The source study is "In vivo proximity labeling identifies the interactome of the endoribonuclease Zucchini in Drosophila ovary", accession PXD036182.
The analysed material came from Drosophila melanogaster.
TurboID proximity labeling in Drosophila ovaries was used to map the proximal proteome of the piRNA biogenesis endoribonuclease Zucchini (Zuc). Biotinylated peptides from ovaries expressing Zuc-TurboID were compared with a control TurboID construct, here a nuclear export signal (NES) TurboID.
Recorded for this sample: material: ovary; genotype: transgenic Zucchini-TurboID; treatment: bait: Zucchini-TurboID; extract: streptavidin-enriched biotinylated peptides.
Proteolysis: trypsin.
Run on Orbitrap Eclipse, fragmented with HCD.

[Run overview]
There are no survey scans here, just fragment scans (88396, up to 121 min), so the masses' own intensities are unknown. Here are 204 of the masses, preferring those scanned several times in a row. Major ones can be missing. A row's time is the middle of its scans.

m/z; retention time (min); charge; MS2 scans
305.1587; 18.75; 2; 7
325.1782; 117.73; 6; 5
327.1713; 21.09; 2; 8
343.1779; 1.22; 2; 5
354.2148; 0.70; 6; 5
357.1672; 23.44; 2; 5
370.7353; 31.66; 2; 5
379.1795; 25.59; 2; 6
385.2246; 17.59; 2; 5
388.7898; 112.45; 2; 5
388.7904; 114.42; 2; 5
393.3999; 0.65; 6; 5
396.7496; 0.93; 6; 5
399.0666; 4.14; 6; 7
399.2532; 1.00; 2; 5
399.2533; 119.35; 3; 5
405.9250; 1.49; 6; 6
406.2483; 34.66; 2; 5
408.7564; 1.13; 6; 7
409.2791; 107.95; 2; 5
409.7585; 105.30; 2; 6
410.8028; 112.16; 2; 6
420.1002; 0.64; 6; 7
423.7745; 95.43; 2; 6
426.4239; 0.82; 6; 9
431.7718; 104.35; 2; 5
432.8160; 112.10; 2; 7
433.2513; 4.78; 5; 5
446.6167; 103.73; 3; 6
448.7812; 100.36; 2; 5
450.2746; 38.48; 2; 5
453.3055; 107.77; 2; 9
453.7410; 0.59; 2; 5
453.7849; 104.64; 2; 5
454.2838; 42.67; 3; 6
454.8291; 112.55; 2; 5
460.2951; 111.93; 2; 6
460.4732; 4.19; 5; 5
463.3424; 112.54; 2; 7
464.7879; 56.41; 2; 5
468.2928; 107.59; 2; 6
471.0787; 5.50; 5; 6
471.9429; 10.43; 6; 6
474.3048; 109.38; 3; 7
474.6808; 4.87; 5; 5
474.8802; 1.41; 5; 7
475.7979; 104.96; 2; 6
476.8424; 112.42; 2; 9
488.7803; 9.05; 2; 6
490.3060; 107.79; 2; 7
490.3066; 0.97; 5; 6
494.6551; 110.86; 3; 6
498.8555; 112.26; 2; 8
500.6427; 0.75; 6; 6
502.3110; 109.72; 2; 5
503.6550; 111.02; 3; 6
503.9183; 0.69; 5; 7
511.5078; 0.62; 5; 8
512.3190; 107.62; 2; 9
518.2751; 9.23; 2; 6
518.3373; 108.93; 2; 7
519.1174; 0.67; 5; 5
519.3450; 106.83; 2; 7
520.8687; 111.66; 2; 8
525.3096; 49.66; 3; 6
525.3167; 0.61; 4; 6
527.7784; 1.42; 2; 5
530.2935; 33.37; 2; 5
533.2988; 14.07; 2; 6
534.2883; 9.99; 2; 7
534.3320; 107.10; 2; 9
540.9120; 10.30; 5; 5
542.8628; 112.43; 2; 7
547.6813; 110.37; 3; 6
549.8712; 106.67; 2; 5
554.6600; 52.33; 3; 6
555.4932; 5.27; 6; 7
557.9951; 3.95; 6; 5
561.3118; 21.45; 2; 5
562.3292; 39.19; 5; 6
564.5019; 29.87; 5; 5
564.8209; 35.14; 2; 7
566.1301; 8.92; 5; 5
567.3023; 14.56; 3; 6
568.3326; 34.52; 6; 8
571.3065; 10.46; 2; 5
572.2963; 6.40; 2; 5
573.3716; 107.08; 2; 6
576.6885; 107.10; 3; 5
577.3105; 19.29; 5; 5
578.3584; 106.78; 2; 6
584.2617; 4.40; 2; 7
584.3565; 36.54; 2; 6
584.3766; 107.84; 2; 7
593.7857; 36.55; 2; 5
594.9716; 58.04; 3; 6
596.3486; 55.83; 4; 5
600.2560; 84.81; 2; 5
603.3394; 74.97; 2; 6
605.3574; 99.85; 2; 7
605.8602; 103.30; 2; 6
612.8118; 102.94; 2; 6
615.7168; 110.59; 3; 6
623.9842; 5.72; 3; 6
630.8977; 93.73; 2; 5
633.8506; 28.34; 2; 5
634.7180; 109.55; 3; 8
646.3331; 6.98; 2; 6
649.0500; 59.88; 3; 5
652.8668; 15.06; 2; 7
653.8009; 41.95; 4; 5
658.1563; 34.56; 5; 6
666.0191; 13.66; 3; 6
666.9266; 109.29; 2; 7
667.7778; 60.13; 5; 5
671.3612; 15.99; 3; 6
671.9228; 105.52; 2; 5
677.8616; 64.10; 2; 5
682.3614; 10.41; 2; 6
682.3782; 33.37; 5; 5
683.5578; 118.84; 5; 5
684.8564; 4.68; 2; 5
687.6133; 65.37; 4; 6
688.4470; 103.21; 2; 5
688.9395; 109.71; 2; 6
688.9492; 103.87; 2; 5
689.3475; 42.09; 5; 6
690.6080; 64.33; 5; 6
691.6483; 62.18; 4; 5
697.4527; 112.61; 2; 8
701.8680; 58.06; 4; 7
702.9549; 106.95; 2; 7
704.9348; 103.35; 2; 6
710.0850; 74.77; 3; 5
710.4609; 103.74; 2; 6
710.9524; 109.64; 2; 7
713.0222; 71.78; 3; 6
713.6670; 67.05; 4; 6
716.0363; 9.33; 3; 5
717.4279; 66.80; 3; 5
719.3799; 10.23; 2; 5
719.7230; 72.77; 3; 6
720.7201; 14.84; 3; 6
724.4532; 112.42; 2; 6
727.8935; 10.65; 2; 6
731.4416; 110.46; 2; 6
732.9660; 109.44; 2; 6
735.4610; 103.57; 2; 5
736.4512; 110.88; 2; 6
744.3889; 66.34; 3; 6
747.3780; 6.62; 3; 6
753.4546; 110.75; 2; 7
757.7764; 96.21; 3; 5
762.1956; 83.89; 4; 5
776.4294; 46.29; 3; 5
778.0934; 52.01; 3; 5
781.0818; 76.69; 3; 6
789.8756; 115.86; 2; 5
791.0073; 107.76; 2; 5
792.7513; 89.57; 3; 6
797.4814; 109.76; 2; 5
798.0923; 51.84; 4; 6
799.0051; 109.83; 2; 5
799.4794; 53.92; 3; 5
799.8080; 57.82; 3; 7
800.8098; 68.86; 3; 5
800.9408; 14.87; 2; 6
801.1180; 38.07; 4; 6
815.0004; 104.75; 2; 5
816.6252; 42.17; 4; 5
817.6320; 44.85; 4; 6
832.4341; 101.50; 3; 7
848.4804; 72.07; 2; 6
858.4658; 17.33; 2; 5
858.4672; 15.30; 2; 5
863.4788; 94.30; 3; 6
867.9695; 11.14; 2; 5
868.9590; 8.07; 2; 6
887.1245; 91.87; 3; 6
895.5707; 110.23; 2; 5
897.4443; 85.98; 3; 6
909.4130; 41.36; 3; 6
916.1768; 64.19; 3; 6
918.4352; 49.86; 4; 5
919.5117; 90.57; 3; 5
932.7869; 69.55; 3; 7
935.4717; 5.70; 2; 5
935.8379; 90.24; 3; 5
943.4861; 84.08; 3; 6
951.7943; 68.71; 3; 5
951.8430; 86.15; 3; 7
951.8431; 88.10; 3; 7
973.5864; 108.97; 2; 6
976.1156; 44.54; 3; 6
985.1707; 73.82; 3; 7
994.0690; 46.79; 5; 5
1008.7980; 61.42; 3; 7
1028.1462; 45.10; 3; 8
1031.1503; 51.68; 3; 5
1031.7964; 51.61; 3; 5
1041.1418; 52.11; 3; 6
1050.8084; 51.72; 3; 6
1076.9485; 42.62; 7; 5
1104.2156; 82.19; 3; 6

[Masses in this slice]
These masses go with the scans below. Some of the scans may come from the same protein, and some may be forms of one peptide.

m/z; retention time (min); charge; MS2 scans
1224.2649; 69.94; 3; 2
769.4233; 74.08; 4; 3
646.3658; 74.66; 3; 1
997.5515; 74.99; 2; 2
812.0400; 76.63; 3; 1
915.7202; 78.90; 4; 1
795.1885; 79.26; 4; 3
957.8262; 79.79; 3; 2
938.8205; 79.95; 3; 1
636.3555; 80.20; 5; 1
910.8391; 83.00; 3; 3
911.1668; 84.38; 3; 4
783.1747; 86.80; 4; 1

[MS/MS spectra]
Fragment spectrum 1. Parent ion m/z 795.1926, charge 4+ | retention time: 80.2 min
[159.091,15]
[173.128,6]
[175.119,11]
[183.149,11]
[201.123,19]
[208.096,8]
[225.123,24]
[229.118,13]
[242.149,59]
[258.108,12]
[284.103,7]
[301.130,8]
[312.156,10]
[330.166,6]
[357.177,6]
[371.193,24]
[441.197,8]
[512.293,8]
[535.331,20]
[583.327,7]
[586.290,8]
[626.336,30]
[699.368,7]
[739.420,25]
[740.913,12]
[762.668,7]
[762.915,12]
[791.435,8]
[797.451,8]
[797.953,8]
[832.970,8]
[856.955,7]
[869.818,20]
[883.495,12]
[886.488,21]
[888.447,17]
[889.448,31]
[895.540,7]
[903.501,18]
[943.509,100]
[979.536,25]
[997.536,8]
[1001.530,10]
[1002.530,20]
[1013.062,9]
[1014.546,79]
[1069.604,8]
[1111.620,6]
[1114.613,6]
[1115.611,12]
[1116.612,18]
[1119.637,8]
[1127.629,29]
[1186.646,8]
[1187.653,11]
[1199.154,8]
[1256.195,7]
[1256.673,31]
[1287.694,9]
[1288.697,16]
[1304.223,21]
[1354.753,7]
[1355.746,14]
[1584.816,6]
Peak labels: 175.119 [y1], 512.293 [y4], 626.336 [y5], 739.420 [y6], 886.488 [y7], 943.509 [y8], 1014.546 [y9], 1127.629 [y10], 1256.673 [y11], 1355.746 [y12], 1584.816 [y14], 856.955 [y15(2+)], 1013.062 [y18(2+)], 1069.604 [y19(2+)], 1199.154 [y21(2+)], 1304.223 [y23(2+)], 869.818 [y23(3+)], 1354.753 [y24(2+)], 903.501 [y24(3+)], 979.536 [y26(3+)], 242.149 [b2], 371.193 [b3], 225.123 [b2-NH3], 173.128 [int VT-CO], 201.123 [int VT], 229.118 [int EV], 258.108 [int QE], 312.156 [int EVT-H2O], 330.166 [int EVT], 357.177 [int QEV], 583.327 [int PIC[Carbamidomethyl]VL]
Proposed peptide: IQEVTPIC[Carbamidomethyl]VLKAIKNDVEIAGFINSHIR
P(correct): 0.99
Source protein: Xaa-Pro aminopeptidase ApepP (ApepP, Q9VJG0)

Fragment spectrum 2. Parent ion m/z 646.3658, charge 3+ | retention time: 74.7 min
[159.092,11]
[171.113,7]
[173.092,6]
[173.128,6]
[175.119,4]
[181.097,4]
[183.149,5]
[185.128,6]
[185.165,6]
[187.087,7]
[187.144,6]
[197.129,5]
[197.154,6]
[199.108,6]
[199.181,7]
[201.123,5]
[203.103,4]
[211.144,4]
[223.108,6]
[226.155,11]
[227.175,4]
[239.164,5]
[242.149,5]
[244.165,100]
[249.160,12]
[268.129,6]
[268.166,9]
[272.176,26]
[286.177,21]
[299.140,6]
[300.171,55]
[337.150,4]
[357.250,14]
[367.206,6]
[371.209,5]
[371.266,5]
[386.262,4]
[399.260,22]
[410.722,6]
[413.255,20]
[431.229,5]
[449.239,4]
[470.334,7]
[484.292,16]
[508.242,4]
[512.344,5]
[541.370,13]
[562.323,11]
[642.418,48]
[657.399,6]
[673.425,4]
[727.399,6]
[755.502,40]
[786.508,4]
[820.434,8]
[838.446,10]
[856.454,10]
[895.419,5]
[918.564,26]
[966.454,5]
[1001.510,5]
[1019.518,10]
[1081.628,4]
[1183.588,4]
Peak labels: 244.165 [y2], 357.250 [y3], 470.334 [y4], 541.370 [y5], 642.418 [y6], 755.502 [y7], 918.564 [y8], 1081.628 [y9], 727.399 [y13(2+)], 300.171 [b2], 413.255 [b3], 484.292 [b4], 856.454 [b8], 1019.518 [b9], 226.155 [y2-H2O], 838.446 [b8-H2O], 1001.510 [b9-H2O], 272.176 [a2], 171.113 [int PT-CO], 173.092 [int TA], 181.097 [int PT-H2O], 183.149 [int IP-CO], 185.128 [int IA], 199.108 [int PT], 199.181 [int LI-CO], 211.144 [int IP], 227.175 [int LI], 268.166 [int LTA-H2O], 286.177 [int LTA], 371.209 [int WIA], 399.260 [int LTAL], 449.239 [int YLTA], 159.092 [imm. W]
Proposed peptide: IWIAPTSSYYLTALIPK
P(correct): 0.99
Source protein: Xaa-Pro aminopeptidase ApepP (ApepP, Q9VJG0)

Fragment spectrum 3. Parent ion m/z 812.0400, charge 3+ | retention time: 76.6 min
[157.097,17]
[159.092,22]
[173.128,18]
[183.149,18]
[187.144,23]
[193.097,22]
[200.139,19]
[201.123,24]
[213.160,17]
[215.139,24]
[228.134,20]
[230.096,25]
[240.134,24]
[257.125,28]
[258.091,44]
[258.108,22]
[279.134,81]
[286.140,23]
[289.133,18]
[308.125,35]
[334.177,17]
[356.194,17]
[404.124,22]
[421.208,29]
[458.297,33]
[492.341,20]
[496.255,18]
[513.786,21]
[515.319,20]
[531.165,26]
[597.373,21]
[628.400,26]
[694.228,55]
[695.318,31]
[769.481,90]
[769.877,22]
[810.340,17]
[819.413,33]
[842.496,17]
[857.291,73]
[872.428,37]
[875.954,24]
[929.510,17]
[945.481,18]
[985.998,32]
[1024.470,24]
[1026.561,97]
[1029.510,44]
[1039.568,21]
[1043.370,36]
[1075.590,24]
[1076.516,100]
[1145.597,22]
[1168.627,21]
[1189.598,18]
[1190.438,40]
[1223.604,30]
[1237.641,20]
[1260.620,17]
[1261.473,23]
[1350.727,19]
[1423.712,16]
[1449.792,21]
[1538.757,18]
Peak labels: 458.297 [y4], 769.481 [y7], 929.510 [y8], 1026.561 [y9], 513.786 [y9(2+)], 531.165 [b4], 694.228 [b5], 857.291 [b6], 1043.370 [b7], 1190.438 [b8], 1261.473 [b9], 159.092 [imm. W]
Proposed peptide: C[Pyro-carbamidomethyl]HSYYYWFAFPC[Carbamidomethyl]PLTPTLK
P(correct): 0.70
Source protein: Ubiquitin-like modifier-activating enzyme ATG7 (Atg7, Q7JY94), if the peptide is right

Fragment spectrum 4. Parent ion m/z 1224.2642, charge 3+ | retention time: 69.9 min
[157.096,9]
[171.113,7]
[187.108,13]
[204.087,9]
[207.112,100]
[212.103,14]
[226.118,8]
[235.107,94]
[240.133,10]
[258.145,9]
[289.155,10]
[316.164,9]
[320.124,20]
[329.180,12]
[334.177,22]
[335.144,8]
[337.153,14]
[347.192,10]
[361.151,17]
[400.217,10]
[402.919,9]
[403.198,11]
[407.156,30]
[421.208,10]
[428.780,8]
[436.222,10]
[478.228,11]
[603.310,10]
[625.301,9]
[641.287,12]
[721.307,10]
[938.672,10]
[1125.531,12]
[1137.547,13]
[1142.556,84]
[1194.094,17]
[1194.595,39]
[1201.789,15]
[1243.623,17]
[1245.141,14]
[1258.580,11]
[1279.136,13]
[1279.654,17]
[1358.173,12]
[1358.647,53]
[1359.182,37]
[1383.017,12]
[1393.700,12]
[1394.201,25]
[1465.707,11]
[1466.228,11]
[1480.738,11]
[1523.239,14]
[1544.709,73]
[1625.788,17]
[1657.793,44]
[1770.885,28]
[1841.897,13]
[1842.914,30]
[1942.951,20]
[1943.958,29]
Peak labels: 347.192 [y3], 603.310 [y5], 1142.556 [y9], 1358.647 [y11], 1544.709 [y12], 1657.793 [y13], 1770.885 [y14], 1841.897 [y15], 1942.951 [y16], 1137.547 [y19(2+)], 1194.094 [y20(2+)], 1243.623 [y21(2+)], 1279.136 [y22(2+)], 1358.173 [y24(2+)], 1393.700 [y25(2+)], 1465.707 [y27(2+)], 1523.239 [y28(2+)], 235.107 [b2], 334.177 [b3], 421.208 [b4], 478.228 [b5], 625.301 [b6], 258.145 [y2-H2O], 329.180 [y3-H2O], 1125.531 [y9-NH3], 316.164 [b3-H2O], 403.198 [b4-H2O], 207.112 [a2], 171.113 [int AV], 187.108 [int VS], 320.124 [int GFD], 407.156 [int SGFD], 1194.595 [y20(2+) M+1], 1394.201 [y25(2+) M+1], 1842.914 [y15 M+1], 1943.958 [y16 M+1]
Proposed peptide: SFVSGFDGSAGTAVITTETALLWTDGRYYQQAEK via the M+1 peak
P(correct): 0.99
Source protein: Xaa-Pro aminopeptidase ApepP (ApepP, Q9VJG0)

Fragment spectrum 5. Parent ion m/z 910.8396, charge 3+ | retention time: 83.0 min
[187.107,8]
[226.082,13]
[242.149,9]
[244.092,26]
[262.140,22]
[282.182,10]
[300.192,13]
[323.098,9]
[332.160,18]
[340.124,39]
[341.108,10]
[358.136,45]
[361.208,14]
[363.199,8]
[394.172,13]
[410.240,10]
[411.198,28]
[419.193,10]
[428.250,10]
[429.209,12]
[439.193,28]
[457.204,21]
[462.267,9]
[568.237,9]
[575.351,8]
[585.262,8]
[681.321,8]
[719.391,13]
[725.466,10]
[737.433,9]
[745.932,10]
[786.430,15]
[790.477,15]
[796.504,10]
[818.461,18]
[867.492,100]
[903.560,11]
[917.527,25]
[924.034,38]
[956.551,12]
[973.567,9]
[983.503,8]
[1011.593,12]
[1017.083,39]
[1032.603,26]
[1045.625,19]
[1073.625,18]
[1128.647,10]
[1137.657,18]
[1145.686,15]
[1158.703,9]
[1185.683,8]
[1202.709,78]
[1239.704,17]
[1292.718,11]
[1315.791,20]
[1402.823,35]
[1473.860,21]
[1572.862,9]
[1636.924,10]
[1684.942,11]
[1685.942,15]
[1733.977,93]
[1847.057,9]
Peak labels: 363.199 [y3], 462.267 [y4], 575.351 [y5], 790.477 [y7], 903.560 [y8], 1032.603 [y9], 1145.686 [y10], 1202.709 [y11], 1315.791 [y12], 1402.823 [y13], 1473.860 [y14], 737.433 [y14(2+)], 1636.924 [y15], 1733.977 [y16], 867.492 [y16(2+)], 1847.057 [y17], 924.034 [y17(2+)], 973.567 [y18(2+)], 1017.083 [y19(2+)], 1073.625 [y20(2+)], 1137.657 [y21(2+)], 244.092 [b2], 358.136 [b3], 457.204 [b4], 585.262 [b5], 1185.683 [y11-NH3], 1292.718 [y24-NH3(2+)], 226.082 [b2-H2O], 340.124 [b3-H2O], 341.108 [b3-NH3], 439.193 [b4-H2O], 568.237 [b5-NH3], 681.321 [b6-NH3], 429.209 [a4], 187.107 [int SV], 242.149 [int QI], 282.182 [int ISV-H2O], 300.192 [int ISV], 332.160 [int PYA], 419.193 [int PYAS], 428.250 [int VQIS]
Proposed peptide: ENNVQISVLPYASIGIEISKIVSTR
P(correct): 0.99
Source protein: Xaa-Pro aminopeptidase ApepP (ApepP, Q9VJG0)

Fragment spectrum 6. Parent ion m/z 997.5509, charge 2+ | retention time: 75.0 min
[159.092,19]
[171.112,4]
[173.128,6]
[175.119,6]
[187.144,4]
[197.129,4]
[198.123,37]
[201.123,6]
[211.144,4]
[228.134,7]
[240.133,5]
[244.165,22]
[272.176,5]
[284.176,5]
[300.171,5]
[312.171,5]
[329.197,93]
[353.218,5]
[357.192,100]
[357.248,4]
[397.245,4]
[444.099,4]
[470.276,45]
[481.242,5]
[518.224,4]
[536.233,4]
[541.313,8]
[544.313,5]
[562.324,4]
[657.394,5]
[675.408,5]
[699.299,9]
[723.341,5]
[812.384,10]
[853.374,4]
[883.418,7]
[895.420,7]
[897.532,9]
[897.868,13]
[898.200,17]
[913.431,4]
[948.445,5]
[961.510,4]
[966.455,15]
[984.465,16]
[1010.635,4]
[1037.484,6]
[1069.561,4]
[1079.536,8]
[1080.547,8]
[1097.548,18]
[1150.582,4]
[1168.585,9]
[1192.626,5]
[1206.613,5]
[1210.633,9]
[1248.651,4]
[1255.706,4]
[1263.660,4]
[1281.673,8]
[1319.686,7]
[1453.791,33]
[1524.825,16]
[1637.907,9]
Peak labels: 244.165 [y2], 357.248 [y3], 1453.791 [y13], 1524.825 [y14], 1637.907 [y15], 171.112 [b1], 357.192 [b2], 470.276 [b3], 541.313 [b4], 329.197 [a2], 211.144 [int IP], 272.176 [int WI-CO], 300.171 [int WI], 536.233 [int PTSSY], 699.299 [int PTSSYY], 159.092 [imm. W]
Proposed peptide: [Carbamidomethyl]-IWIAPTSSYYLTALIPK
P(correct): 0.40
Source protein: Xaa-Pro aminopeptidase ApepP (ApepP, Q9VJG0), if the peptide is right

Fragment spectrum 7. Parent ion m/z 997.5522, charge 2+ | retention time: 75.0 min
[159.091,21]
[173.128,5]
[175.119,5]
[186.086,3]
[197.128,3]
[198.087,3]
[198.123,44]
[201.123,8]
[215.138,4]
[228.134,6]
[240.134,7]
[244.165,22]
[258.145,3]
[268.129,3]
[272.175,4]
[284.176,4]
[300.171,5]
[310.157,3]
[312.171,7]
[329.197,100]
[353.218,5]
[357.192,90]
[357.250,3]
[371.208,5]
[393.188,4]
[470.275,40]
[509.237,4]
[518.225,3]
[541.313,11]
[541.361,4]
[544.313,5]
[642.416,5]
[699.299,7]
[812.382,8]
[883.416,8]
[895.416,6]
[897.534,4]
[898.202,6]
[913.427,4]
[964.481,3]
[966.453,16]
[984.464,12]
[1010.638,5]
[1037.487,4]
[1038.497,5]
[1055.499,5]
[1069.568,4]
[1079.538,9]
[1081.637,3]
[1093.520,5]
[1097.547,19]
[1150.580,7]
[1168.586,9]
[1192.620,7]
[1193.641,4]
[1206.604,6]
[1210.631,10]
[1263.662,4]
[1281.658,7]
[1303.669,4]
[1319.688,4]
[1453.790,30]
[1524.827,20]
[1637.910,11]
Against scan 2, the neutral mass is about 57.01 Da heavier. Recurring here: scan 2's y2, y3, y6 and y9. Shifted by that mass: that scan's b2 to 357.192, b3 to 470.275, b4 to 541.313.
Peak labels: 244.165 [y2], 357.250 [y3], 642.416 [y6], 1081.637 [y9], 1453.790 [y13], 1524.827 [y14], 1637.910 [y15], 357.192 [b2], 470.275 [b3], 541.313 [b4], 329.197 [a2], 197.128 [int LT-H2O], 215.138 [int LT], 272.175 [int WI-CO], 300.171 [int WI], 371.208 [int WIA], 699.299 [int PTSSYY], 159.091 [imm. W]
Proposed peptide: [Carbamidomethyl]-IWIAPTSSYYLTALIPK
P(correct): 0.75
Source protein: Xaa-Pro aminopeptidase ApepP (ApepP, Q9VJG0), if the peptide is right

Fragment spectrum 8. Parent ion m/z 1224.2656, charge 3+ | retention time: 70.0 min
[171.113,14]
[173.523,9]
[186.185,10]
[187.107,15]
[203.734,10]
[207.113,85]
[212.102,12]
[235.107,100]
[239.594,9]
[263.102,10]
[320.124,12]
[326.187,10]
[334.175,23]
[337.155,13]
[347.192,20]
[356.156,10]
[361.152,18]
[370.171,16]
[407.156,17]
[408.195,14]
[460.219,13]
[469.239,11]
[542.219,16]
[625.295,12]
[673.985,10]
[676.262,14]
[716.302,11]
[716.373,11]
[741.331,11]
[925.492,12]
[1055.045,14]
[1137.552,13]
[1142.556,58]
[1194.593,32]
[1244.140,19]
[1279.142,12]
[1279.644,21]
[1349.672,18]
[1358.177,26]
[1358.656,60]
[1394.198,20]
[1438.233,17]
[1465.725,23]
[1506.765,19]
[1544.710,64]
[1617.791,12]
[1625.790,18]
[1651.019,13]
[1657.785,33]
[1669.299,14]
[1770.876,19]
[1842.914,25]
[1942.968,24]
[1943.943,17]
Peak labels: 347.192 [y3], 1142.556 [y9], 1544.710 [y12], 1657.785 [y13], 1770.876 [y14], 1942.968 [y16], 1137.552 [y19(2+)], 1279.142 [y22(2+)], 1358.177 [y24(2+)], 1465.725 [y27(2+)], 235.107 [b2], 334.175 [b3], 625.295 [b6], 1349.672 [y24-NH3(2+)], 460.219 [b5-H2O], 207.113 [a2], 171.113 [int AV], 187.107 [int VS], 263.102 [int FD], 320.124 [int GFD], 407.156 [int SGFD], 1279.644 [y22(2+) M+1]
Proposed peptide: SFVSGFDGSAGTAVITTETALLWTDGRYYQQAEK via the M+1 peak
P(correct): 0.90
Source protein: Xaa-Pro aminopeptidase ApepP (ApepP, Q9VJG0)

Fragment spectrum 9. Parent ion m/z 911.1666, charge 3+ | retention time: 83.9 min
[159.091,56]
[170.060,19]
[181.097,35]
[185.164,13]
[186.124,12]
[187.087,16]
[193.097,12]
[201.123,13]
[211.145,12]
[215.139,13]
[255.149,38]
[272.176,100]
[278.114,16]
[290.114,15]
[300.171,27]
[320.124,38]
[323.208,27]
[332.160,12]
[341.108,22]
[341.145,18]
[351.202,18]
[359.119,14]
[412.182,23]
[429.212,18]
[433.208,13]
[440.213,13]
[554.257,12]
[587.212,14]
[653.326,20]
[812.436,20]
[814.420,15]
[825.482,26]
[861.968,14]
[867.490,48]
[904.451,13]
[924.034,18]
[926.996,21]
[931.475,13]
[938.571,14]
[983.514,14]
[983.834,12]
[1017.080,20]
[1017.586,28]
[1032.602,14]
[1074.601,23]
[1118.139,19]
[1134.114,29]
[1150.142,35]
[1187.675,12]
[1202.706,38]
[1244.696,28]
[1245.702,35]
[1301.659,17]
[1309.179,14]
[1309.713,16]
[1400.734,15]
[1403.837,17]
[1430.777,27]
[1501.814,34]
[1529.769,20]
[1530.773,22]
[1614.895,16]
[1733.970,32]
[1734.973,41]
Against scan 5, the neutral mass is about 0.98 Da heavier. The peaks in common include that scan's y9, y11, y16, y16(2+), y17(2+) and y19(2+). Moved by the same mass: that scan's b3 to 359.119.
Peak labels: 1032.602 [y9], 1202.706 [y11], 1733.970 [y16], 867.490 [y16(2+)], 924.034 [y17(2+)], 1017.080 [y19(2+)], 1244.696 [y23(2+)], 359.119 [b3], 1529.769 [b14], 341.108 [b3-H2O], 1017.586 [y19(2+) M+1], 1530.773 [b14 M+1], 1734.973 [y16 M+1]
Proposed peptide: ENN[Deamidated]VQISVLPYASIGIEISKIVSTR
P(correct): 0.50
Could also be: EN[Deamidated]NVQISVLPYASIGIEISKIVSTR, 0.15; ENNVQ[Deamidated]ISVLPYASIGIEISKIVSTR, 0.15
Source protein: Xaa-Pro aminopeptidase ApepP (ApepP, Q9VJG0), if the peptide is right

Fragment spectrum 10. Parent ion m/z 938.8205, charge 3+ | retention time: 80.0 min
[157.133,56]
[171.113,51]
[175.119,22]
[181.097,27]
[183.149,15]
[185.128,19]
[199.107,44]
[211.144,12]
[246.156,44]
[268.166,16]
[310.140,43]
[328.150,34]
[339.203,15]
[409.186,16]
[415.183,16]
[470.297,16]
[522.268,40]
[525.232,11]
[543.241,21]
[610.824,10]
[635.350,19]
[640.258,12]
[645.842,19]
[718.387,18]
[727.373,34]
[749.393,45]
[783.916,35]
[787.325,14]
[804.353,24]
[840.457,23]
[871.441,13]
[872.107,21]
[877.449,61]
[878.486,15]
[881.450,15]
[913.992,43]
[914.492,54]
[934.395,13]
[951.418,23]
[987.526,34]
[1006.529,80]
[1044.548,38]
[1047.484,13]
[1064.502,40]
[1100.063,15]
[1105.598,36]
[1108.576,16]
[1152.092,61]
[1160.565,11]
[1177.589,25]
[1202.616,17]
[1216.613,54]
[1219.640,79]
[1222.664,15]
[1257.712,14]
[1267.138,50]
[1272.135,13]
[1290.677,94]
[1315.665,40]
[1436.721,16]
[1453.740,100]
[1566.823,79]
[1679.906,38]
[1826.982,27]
Peak labels: 175.119 [y1], 246.156 [y2], 522.268 [y4], 635.350 [y5], 749.393 [y6], 1006.529 [y8], 1105.598 [y9], 1219.640 [y10], 1290.677 [y11], 645.842 [y11(2+)], 1453.740 [y12], 1566.823 [y13], 783.916 [y13(2+)], 1679.906 [y14], 840.457 [y14(2+)], 1826.982 [y15], 913.992 [y15(2+)], 987.526 [y16(2+)], 1044.548 [y17(2+)], 1108.576 [y18(2+)], 1152.092 [y19(2+)], 1216.613 [y20(2+)], 1267.138 [y21(2+)], 1315.665 [y22(2+)], 877.449 [y22(3+)], 185.128 [b2], 1202.616 [y10-NH3], 1436.721 [y12-NH3], 1100.063 [y18-NH3(2+)], 157.133 [a2], 171.113 [int PT-CO], 181.097 [int PT-H2O], 183.149 [int LP-CO], 199.107 [int PT], 211.144 [int LP], 310.140 [int PTE-H2O], 328.150 [int PTE], 409.186 [int NFF], 415.183 [int PTES], 543.241 [int PTESQ], 914.492 [y15(2+) M+1]
Proposed peptide: ALPTESQNFFILYANVEKNIFEAR
P(correct): 0.99
Source protein: Ubiquitin-like modifier-activating enzyme ATG7 (Atg7, Q7JY94)

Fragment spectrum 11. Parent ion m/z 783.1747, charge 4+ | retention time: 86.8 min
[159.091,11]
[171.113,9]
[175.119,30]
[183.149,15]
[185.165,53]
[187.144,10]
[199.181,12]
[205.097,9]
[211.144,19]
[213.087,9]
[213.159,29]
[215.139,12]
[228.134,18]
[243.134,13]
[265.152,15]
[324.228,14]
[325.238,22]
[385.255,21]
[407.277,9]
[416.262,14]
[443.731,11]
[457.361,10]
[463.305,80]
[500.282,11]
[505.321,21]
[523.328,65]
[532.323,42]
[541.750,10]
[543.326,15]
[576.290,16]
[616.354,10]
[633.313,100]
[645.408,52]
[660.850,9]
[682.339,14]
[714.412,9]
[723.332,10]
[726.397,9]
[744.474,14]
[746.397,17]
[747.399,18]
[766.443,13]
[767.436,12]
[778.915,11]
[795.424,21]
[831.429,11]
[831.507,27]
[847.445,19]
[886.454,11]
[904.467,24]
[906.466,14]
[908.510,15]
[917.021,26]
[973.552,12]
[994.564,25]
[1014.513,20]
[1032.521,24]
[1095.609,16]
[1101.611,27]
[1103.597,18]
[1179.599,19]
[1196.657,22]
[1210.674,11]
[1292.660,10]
Peak labels: 175.119 [y1], 416.262 [y4], 576.290 [y5], 633.313 [y6], 746.397 [y7], 847.445 [y8], 904.467 [y9], 1032.521 [y11], 1179.599 [y12], 1292.660 [y13], 213.159 [b2], 886.454 [y9-H2O], 443.731 [y9-H2O(2+)], 1014.513 [y11-H2O], 185.165 [a2], 778.915 [precursor-NH3(4+)], 682.339 [int PDLNLE]
Proposed peptide: LVPDLNLEIISQTKC[Carbamidomethyl]LLFGAGTLGC[Carbamidomethyl]AVAR
P(correct): 0.90
Source protein: Ubiquitin-like modifier-activating enzyme ATG7 (Atg7, Q7JY94)

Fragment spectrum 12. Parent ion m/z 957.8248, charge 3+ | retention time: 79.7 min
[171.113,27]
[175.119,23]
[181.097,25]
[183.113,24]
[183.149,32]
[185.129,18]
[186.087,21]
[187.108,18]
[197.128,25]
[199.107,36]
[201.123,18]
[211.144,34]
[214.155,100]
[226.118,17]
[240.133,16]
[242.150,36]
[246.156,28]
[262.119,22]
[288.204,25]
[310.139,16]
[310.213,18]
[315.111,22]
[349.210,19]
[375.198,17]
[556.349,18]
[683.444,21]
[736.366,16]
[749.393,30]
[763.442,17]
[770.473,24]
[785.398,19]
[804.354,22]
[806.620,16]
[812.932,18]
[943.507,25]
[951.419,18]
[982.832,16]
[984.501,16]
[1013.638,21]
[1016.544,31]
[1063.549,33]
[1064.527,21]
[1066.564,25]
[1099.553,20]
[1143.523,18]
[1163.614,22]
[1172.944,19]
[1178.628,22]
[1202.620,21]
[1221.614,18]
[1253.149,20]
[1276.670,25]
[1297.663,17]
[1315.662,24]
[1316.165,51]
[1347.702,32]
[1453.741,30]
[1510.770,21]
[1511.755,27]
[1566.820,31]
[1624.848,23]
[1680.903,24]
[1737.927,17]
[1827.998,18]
Peak labels: 175.119 [y1], 246.156 [y2], 375.198 [y3], 749.393 [y6], 1063.549 [y8], 1276.670 [y10], 1347.702 [y11], 1510.770 [y12], 185.129 [b2]
Proposed peptide: ALPTESQNFFILYANVEK[Carbamidomethyl]NIFEAR
P(correct): 0.35
Source protein: Ubiquitin-like modifier-activating enzyme ATG7 (Atg7, Q7JY94), if the peptide is right

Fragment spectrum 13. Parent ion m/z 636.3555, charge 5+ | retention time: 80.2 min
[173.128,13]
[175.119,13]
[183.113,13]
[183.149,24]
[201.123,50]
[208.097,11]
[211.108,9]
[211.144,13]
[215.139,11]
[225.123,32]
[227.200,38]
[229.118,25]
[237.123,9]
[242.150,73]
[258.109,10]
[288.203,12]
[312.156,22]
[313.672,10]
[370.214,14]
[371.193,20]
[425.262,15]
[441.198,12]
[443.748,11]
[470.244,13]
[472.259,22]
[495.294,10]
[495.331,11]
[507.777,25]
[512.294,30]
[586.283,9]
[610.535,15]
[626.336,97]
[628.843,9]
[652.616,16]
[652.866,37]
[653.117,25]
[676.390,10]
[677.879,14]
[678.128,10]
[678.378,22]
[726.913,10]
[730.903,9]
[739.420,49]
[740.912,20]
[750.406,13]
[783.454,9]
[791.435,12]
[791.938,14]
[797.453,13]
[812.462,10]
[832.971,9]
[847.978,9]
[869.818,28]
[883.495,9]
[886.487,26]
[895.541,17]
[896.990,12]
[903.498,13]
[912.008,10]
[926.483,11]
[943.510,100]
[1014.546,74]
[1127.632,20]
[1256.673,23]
The same neutral mass as scan 1, in a different charge state and at about the same time. The peaks in common include scan 1's y6, y7, y8, y9, y10, y11, y23(3+) and y24(3+).
Peak labels: 175.119 [y1], 288.203 [y2], 425.262 [y3], 512.294 [y4], 626.336 [y5], 313.672 [y5(2+)], 739.420 [y6], 370.214 [y6(2+)], 886.487 [y7], 443.748 [y7(2+)], 943.510 [y8], 472.259 [y8(2+)], 1014.546 [y9], 507.777 [y9(2+)], 1127.632 [y10], 1256.673 [y11], 628.843 [y11(2+)], 678.378 [y12(2+)], 869.818 [y23(3+)], 903.498 [y24(3+)], 242.150 [b2], 371.193 [b3], 912.008 [b16(2+)], 926.483 [y8-NH3], 225.123 [b2-NH3], 173.128 [int VT-CO], 183.113 [int VT-H2O], 183.149 [int PI-CO], 201.123 [int VT], 211.108 [int EV-H2O], 211.144 [int PI], 229.118 [int EV], 258.109 [int QE], 470.244 [int PIC[Carbamidomethyl]V]
Proposed peptide: IQEVTPIC[Carbamidomethyl]VLKAIKNDVEIAGFINSHIR
P(correct): 0.99
Source protein: Xaa-Pro aminopeptidase ApepP (ApepP, Q9VJG0)

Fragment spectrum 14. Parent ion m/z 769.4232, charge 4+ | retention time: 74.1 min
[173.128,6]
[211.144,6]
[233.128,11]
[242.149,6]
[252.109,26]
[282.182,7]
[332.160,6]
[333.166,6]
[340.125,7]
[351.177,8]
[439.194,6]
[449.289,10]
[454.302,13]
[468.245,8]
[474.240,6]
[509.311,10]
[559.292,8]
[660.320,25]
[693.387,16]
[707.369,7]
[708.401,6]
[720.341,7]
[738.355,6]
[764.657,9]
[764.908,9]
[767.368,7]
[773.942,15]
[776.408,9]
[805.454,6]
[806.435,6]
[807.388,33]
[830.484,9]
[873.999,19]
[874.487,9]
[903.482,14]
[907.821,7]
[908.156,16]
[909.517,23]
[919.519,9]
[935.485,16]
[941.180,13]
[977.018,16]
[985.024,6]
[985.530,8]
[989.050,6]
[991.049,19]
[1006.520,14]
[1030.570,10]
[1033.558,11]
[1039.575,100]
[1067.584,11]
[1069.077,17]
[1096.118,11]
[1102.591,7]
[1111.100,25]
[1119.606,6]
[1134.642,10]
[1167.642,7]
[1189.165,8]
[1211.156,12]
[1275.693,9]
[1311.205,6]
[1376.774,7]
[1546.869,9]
Relative to scan 5, this peptide measures about 344.17 Da heavier. Moved by the same mass: that scan's y3 to 707.369 (y6 here), y4 to 806.435 (y7 here), y5 to 919.519 (y8 here), y7 to 1134.642 (y10 here), y9 to 1376.774 (y12 here).
Peak labels: 707.369 [y6], 806.435 [y7], 919.519 [y8], 1134.642 [y10], 1376.774 [y12], 1546.869 [y14], 773.942 [y14(2+)], 830.484 [y15(2+)], 873.999 [y16(2+)], 909.517 [y17(2+)], 991.049 [y18(2+)], 1039.575 [y19(2+)], 693.387 [y19(3+)], 1096.118 [y20(2+)], 1189.165 [y22(2+)], 340.125 [b3-H2O], 439.194 [b4-H2O], 767.368 [b7-H2O], 332.160 [int PYA]
Proposed peptide: ENNVQISVLPYASIGIEISKIVSTRESK
P(correct): 0.90
Source protein: Xaa-Pro aminopeptidase ApepP (ApepP, Q9VJG0)

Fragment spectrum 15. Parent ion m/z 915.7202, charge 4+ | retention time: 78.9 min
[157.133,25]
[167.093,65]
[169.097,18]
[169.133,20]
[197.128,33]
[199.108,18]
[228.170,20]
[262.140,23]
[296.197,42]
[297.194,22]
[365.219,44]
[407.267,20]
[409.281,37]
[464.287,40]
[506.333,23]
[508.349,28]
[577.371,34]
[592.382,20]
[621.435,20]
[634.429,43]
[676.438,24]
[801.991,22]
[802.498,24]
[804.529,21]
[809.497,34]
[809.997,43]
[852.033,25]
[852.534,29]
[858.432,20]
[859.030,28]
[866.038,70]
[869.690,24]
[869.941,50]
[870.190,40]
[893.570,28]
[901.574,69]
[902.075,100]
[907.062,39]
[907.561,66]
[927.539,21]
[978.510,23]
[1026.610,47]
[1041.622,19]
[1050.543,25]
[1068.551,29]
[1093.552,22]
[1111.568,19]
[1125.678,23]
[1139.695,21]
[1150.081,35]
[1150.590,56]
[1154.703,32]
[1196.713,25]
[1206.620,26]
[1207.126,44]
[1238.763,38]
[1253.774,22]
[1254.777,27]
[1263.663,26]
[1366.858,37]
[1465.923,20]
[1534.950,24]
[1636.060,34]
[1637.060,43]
Peak labels: 262.140 [y2], 1068.551 [y19(2+)], 1150.081 [y20(2+)], 1206.620 [y21(2+)], 978.510 [y25(3+)], 869.690 [y30(4+)], 365.219 [b4-H2O], 157.133 [a2], 869.941 [y30(4+) M+1], 870.190 [y30(4+) M+2], 1150.590 [y20(2+) M+1], 1207.126 [y21(2+) M+1]
Proposed peptide: ALPTESQNFFILYANVEKNIFEARSLSSLDDK
P(correct): 0.60
Source protein: Ubiquitin-like modifier-activating enzyme ATG7 (Atg7, Q7JY94), if the peptide is right

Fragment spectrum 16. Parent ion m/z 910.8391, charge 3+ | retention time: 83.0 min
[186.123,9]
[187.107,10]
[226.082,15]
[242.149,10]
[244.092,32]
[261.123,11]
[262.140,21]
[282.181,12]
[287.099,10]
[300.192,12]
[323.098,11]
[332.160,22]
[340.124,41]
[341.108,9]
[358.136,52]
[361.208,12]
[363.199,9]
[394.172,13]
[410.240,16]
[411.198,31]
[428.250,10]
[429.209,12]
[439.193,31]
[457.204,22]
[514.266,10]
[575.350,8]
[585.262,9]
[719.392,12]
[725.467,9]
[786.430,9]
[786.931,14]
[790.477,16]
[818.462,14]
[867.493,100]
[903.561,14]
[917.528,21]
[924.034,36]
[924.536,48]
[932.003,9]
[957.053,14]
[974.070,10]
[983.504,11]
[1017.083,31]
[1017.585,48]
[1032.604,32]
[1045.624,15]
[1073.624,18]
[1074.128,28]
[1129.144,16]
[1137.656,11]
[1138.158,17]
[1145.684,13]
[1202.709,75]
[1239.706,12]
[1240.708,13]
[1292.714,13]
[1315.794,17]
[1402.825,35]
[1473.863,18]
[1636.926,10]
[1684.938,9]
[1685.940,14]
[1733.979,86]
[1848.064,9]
The same precursor as scan 5 and at about the same time. The peaks in common include that scan's y14, y15, y16, y16(2+), y17(2+), y19(2+), y20(2+) and y21(2+).
Peak labels: 363.199 [y3], 575.350 [y5], 790.477 [y7], 903.561 [y8], 1032.604 [y9], 1145.684 [y10], 1202.709 [y11], 1315.794 [y12], 1402.825 [y13], 1473.863 [y14], 1636.926 [y15], 1733.979 [y16], 867.493 [y16(2+)], 924.034 [y17(2+)], 1017.083 [y19(2+)], 1073.624 [y20(2+)], 1137.656 [y21(2+)], 244.092 [b2], 358.136 [b3], 457.204 [b4], 585.262 [b5], 1129.144 [y21-NH3(2+)], 1292.714 [y24-NH3(2+)], 226.082 [b2-H2O], 340.124 [b3-H2O], 341.108 [b3-NH3], 439.193 [b4-H2O], 429.209 [a4], 187.107 [int SV], 242.149 [int QI], 261.123 [int PY], 282.181 [int ISV-H2O], 300.192 [int ISV], 332.160 [int PYA], 428.250 [int VQIS], 924.536 [y17(2+) M+1], 1017.585 [y19(2+) M+1], 1074.128 [y20(2+) M+1], 1138.158 [y21(2+) M+1]
Proposed peptide: ENNVQISVLPYASIGIEISKIVSTR
P(correct): 0.99
Source protein: Xaa-Pro aminopeptidase ApepP (ApepP, Q9VJG0)

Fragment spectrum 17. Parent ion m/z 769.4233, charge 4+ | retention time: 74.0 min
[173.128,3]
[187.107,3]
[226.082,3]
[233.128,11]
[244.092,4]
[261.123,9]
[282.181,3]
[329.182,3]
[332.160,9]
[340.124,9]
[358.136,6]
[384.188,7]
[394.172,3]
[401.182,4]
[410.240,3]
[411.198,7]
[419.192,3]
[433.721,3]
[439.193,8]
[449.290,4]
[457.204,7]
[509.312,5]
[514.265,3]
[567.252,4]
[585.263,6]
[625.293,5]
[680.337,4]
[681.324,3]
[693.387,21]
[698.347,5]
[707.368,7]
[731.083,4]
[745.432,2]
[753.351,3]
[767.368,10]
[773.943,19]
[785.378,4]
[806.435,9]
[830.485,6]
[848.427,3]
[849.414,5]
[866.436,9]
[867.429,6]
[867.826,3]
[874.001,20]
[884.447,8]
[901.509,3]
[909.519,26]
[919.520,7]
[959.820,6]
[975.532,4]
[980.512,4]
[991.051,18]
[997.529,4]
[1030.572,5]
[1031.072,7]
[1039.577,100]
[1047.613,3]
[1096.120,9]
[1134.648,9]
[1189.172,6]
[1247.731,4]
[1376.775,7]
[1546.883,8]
The same precursor as scan 14 and at about the same time. Recurring here: that scan's y15(2+), y16(2+), y17(2+), y18(2+), y19(2+), y19(3+), y20(2+) and y22(2+).
Peak labels: 707.368 [y6], 806.435 [y7], 919.520 [y8], 1047.613 [y9], 1134.648 [y10], 1247.731 [y11], 1376.775 [y12], 745.432 [y13(2+)], 1546.883 [y14], 773.943 [y14(2+)], 830.485 [y15(2+)], 874.001 [y16(2+)], 909.519 [y17(2+)], 991.051 [y18(2+)], 1039.577 [y19(2+)], 693.387 [y19(3+)], 1096.120 [y20(2+)], 731.083 [y20(3+)], 1189.172 [y22(2+)], 244.092 [b2], 358.136 [b3], 457.204 [b4], 585.263 [b5], 698.347 [b6], 785.378 [b7], 884.447 [b8], 997.529 [b9], 901.509 [y8-H2O], 1031.072 [y19-NH3(2+)], 226.082 [b2-H2O], 340.124 [b3-H2O], 439.193 [b4-H2O], 567.252 [b5-H2O], 680.337 [b6-H2O], 681.324 [b6-NH3], 767.368 [b7-H2O], 866.436 [b8-H2O], 980.512 [b9-NH3], 187.107 [int SV], 233.128 [int PY-CO], 261.123 [int PY], 329.182 [int QIS], 332.160 [int PYA], 419.192 [int PYAS]
Proposed peptide: ENNVQISVLPYASIGIEISKIVSTRESK
P(correct): 0.99
Source protein: Xaa-Pro aminopeptidase ApepP (ApepP, Q9VJG0)

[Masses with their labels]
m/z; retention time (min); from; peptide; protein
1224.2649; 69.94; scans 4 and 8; SFVSGFDGSAGTAVITTETALLWTDGRYYQQAEK via the M+1 peak; ApepP
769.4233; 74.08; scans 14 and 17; ENNVQISVLPYASIGIEISKIVSTRESK; ApepP
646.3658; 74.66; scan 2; IWIAPTSSYYLTALIPK; ApepP
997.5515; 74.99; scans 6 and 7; [Carbamidomethyl]-IWIAPTSSYYLTALIPK (uncertain); ApepP, if the peptide is right
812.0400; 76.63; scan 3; C[Pyro-carbamidomethyl]HSYYYWFAFPC[Carbamidomethyl]PLTPTLK (uncertain); Atg7, if the peptide is right
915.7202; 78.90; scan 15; ALPTESQNFFILYANVEKNIFEARSLSSLDDK (uncertain); Atg7, if the peptide is right
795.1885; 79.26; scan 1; IQEVTPIC[Carbamidomethyl]VLKAIKNDVEIAGFINSHIR; ApepP
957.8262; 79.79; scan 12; ALPTESQNFFILYANVEK[Carbamidomethyl]NIFEAR (only a guess); Atg7, if the peptide is right
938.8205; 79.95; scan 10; ALPTESQNFFILYANVEKNIFEAR; Atg7
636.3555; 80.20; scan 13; IQEVTPIC[Carbamidomethyl]VLKAIKNDVEIAGFINSHIR; ApepP
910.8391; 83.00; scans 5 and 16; ENNVQISVLPYASIGIEISKIVSTR; ApepP
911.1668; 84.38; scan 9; ENN[Deamidated]VQISVLPYASIGIEISKIVSTR (uncertain); ApepP, if the peptide is right
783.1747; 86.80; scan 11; LVPDLNLEIISQTKC[Carbamidomethyl]LLFGAGTLGC[Carbamidomethyl]AVAR; Atg7

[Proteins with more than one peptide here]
- Scans 1, 2, 4, 5, 8, 13, 14, 16 and 17: 5 peptides of Xaa-Pro aminopeptidase ApepP (ApepP, Q9VJG0). These scans cover residues 51-84, 253-297 and 301-328 of its 613 residues. Scans 6, 7 and 9 may belong here too.
- Scans 10 and 11: 2 peptides of Ubiquitin-like modifier-activating enzyme ATG7 (Atg7, Q7JY94). These scans cover residues 176-199 and 328-356 of its 684 residues. Scans 3, 12 and 15 may belong here too.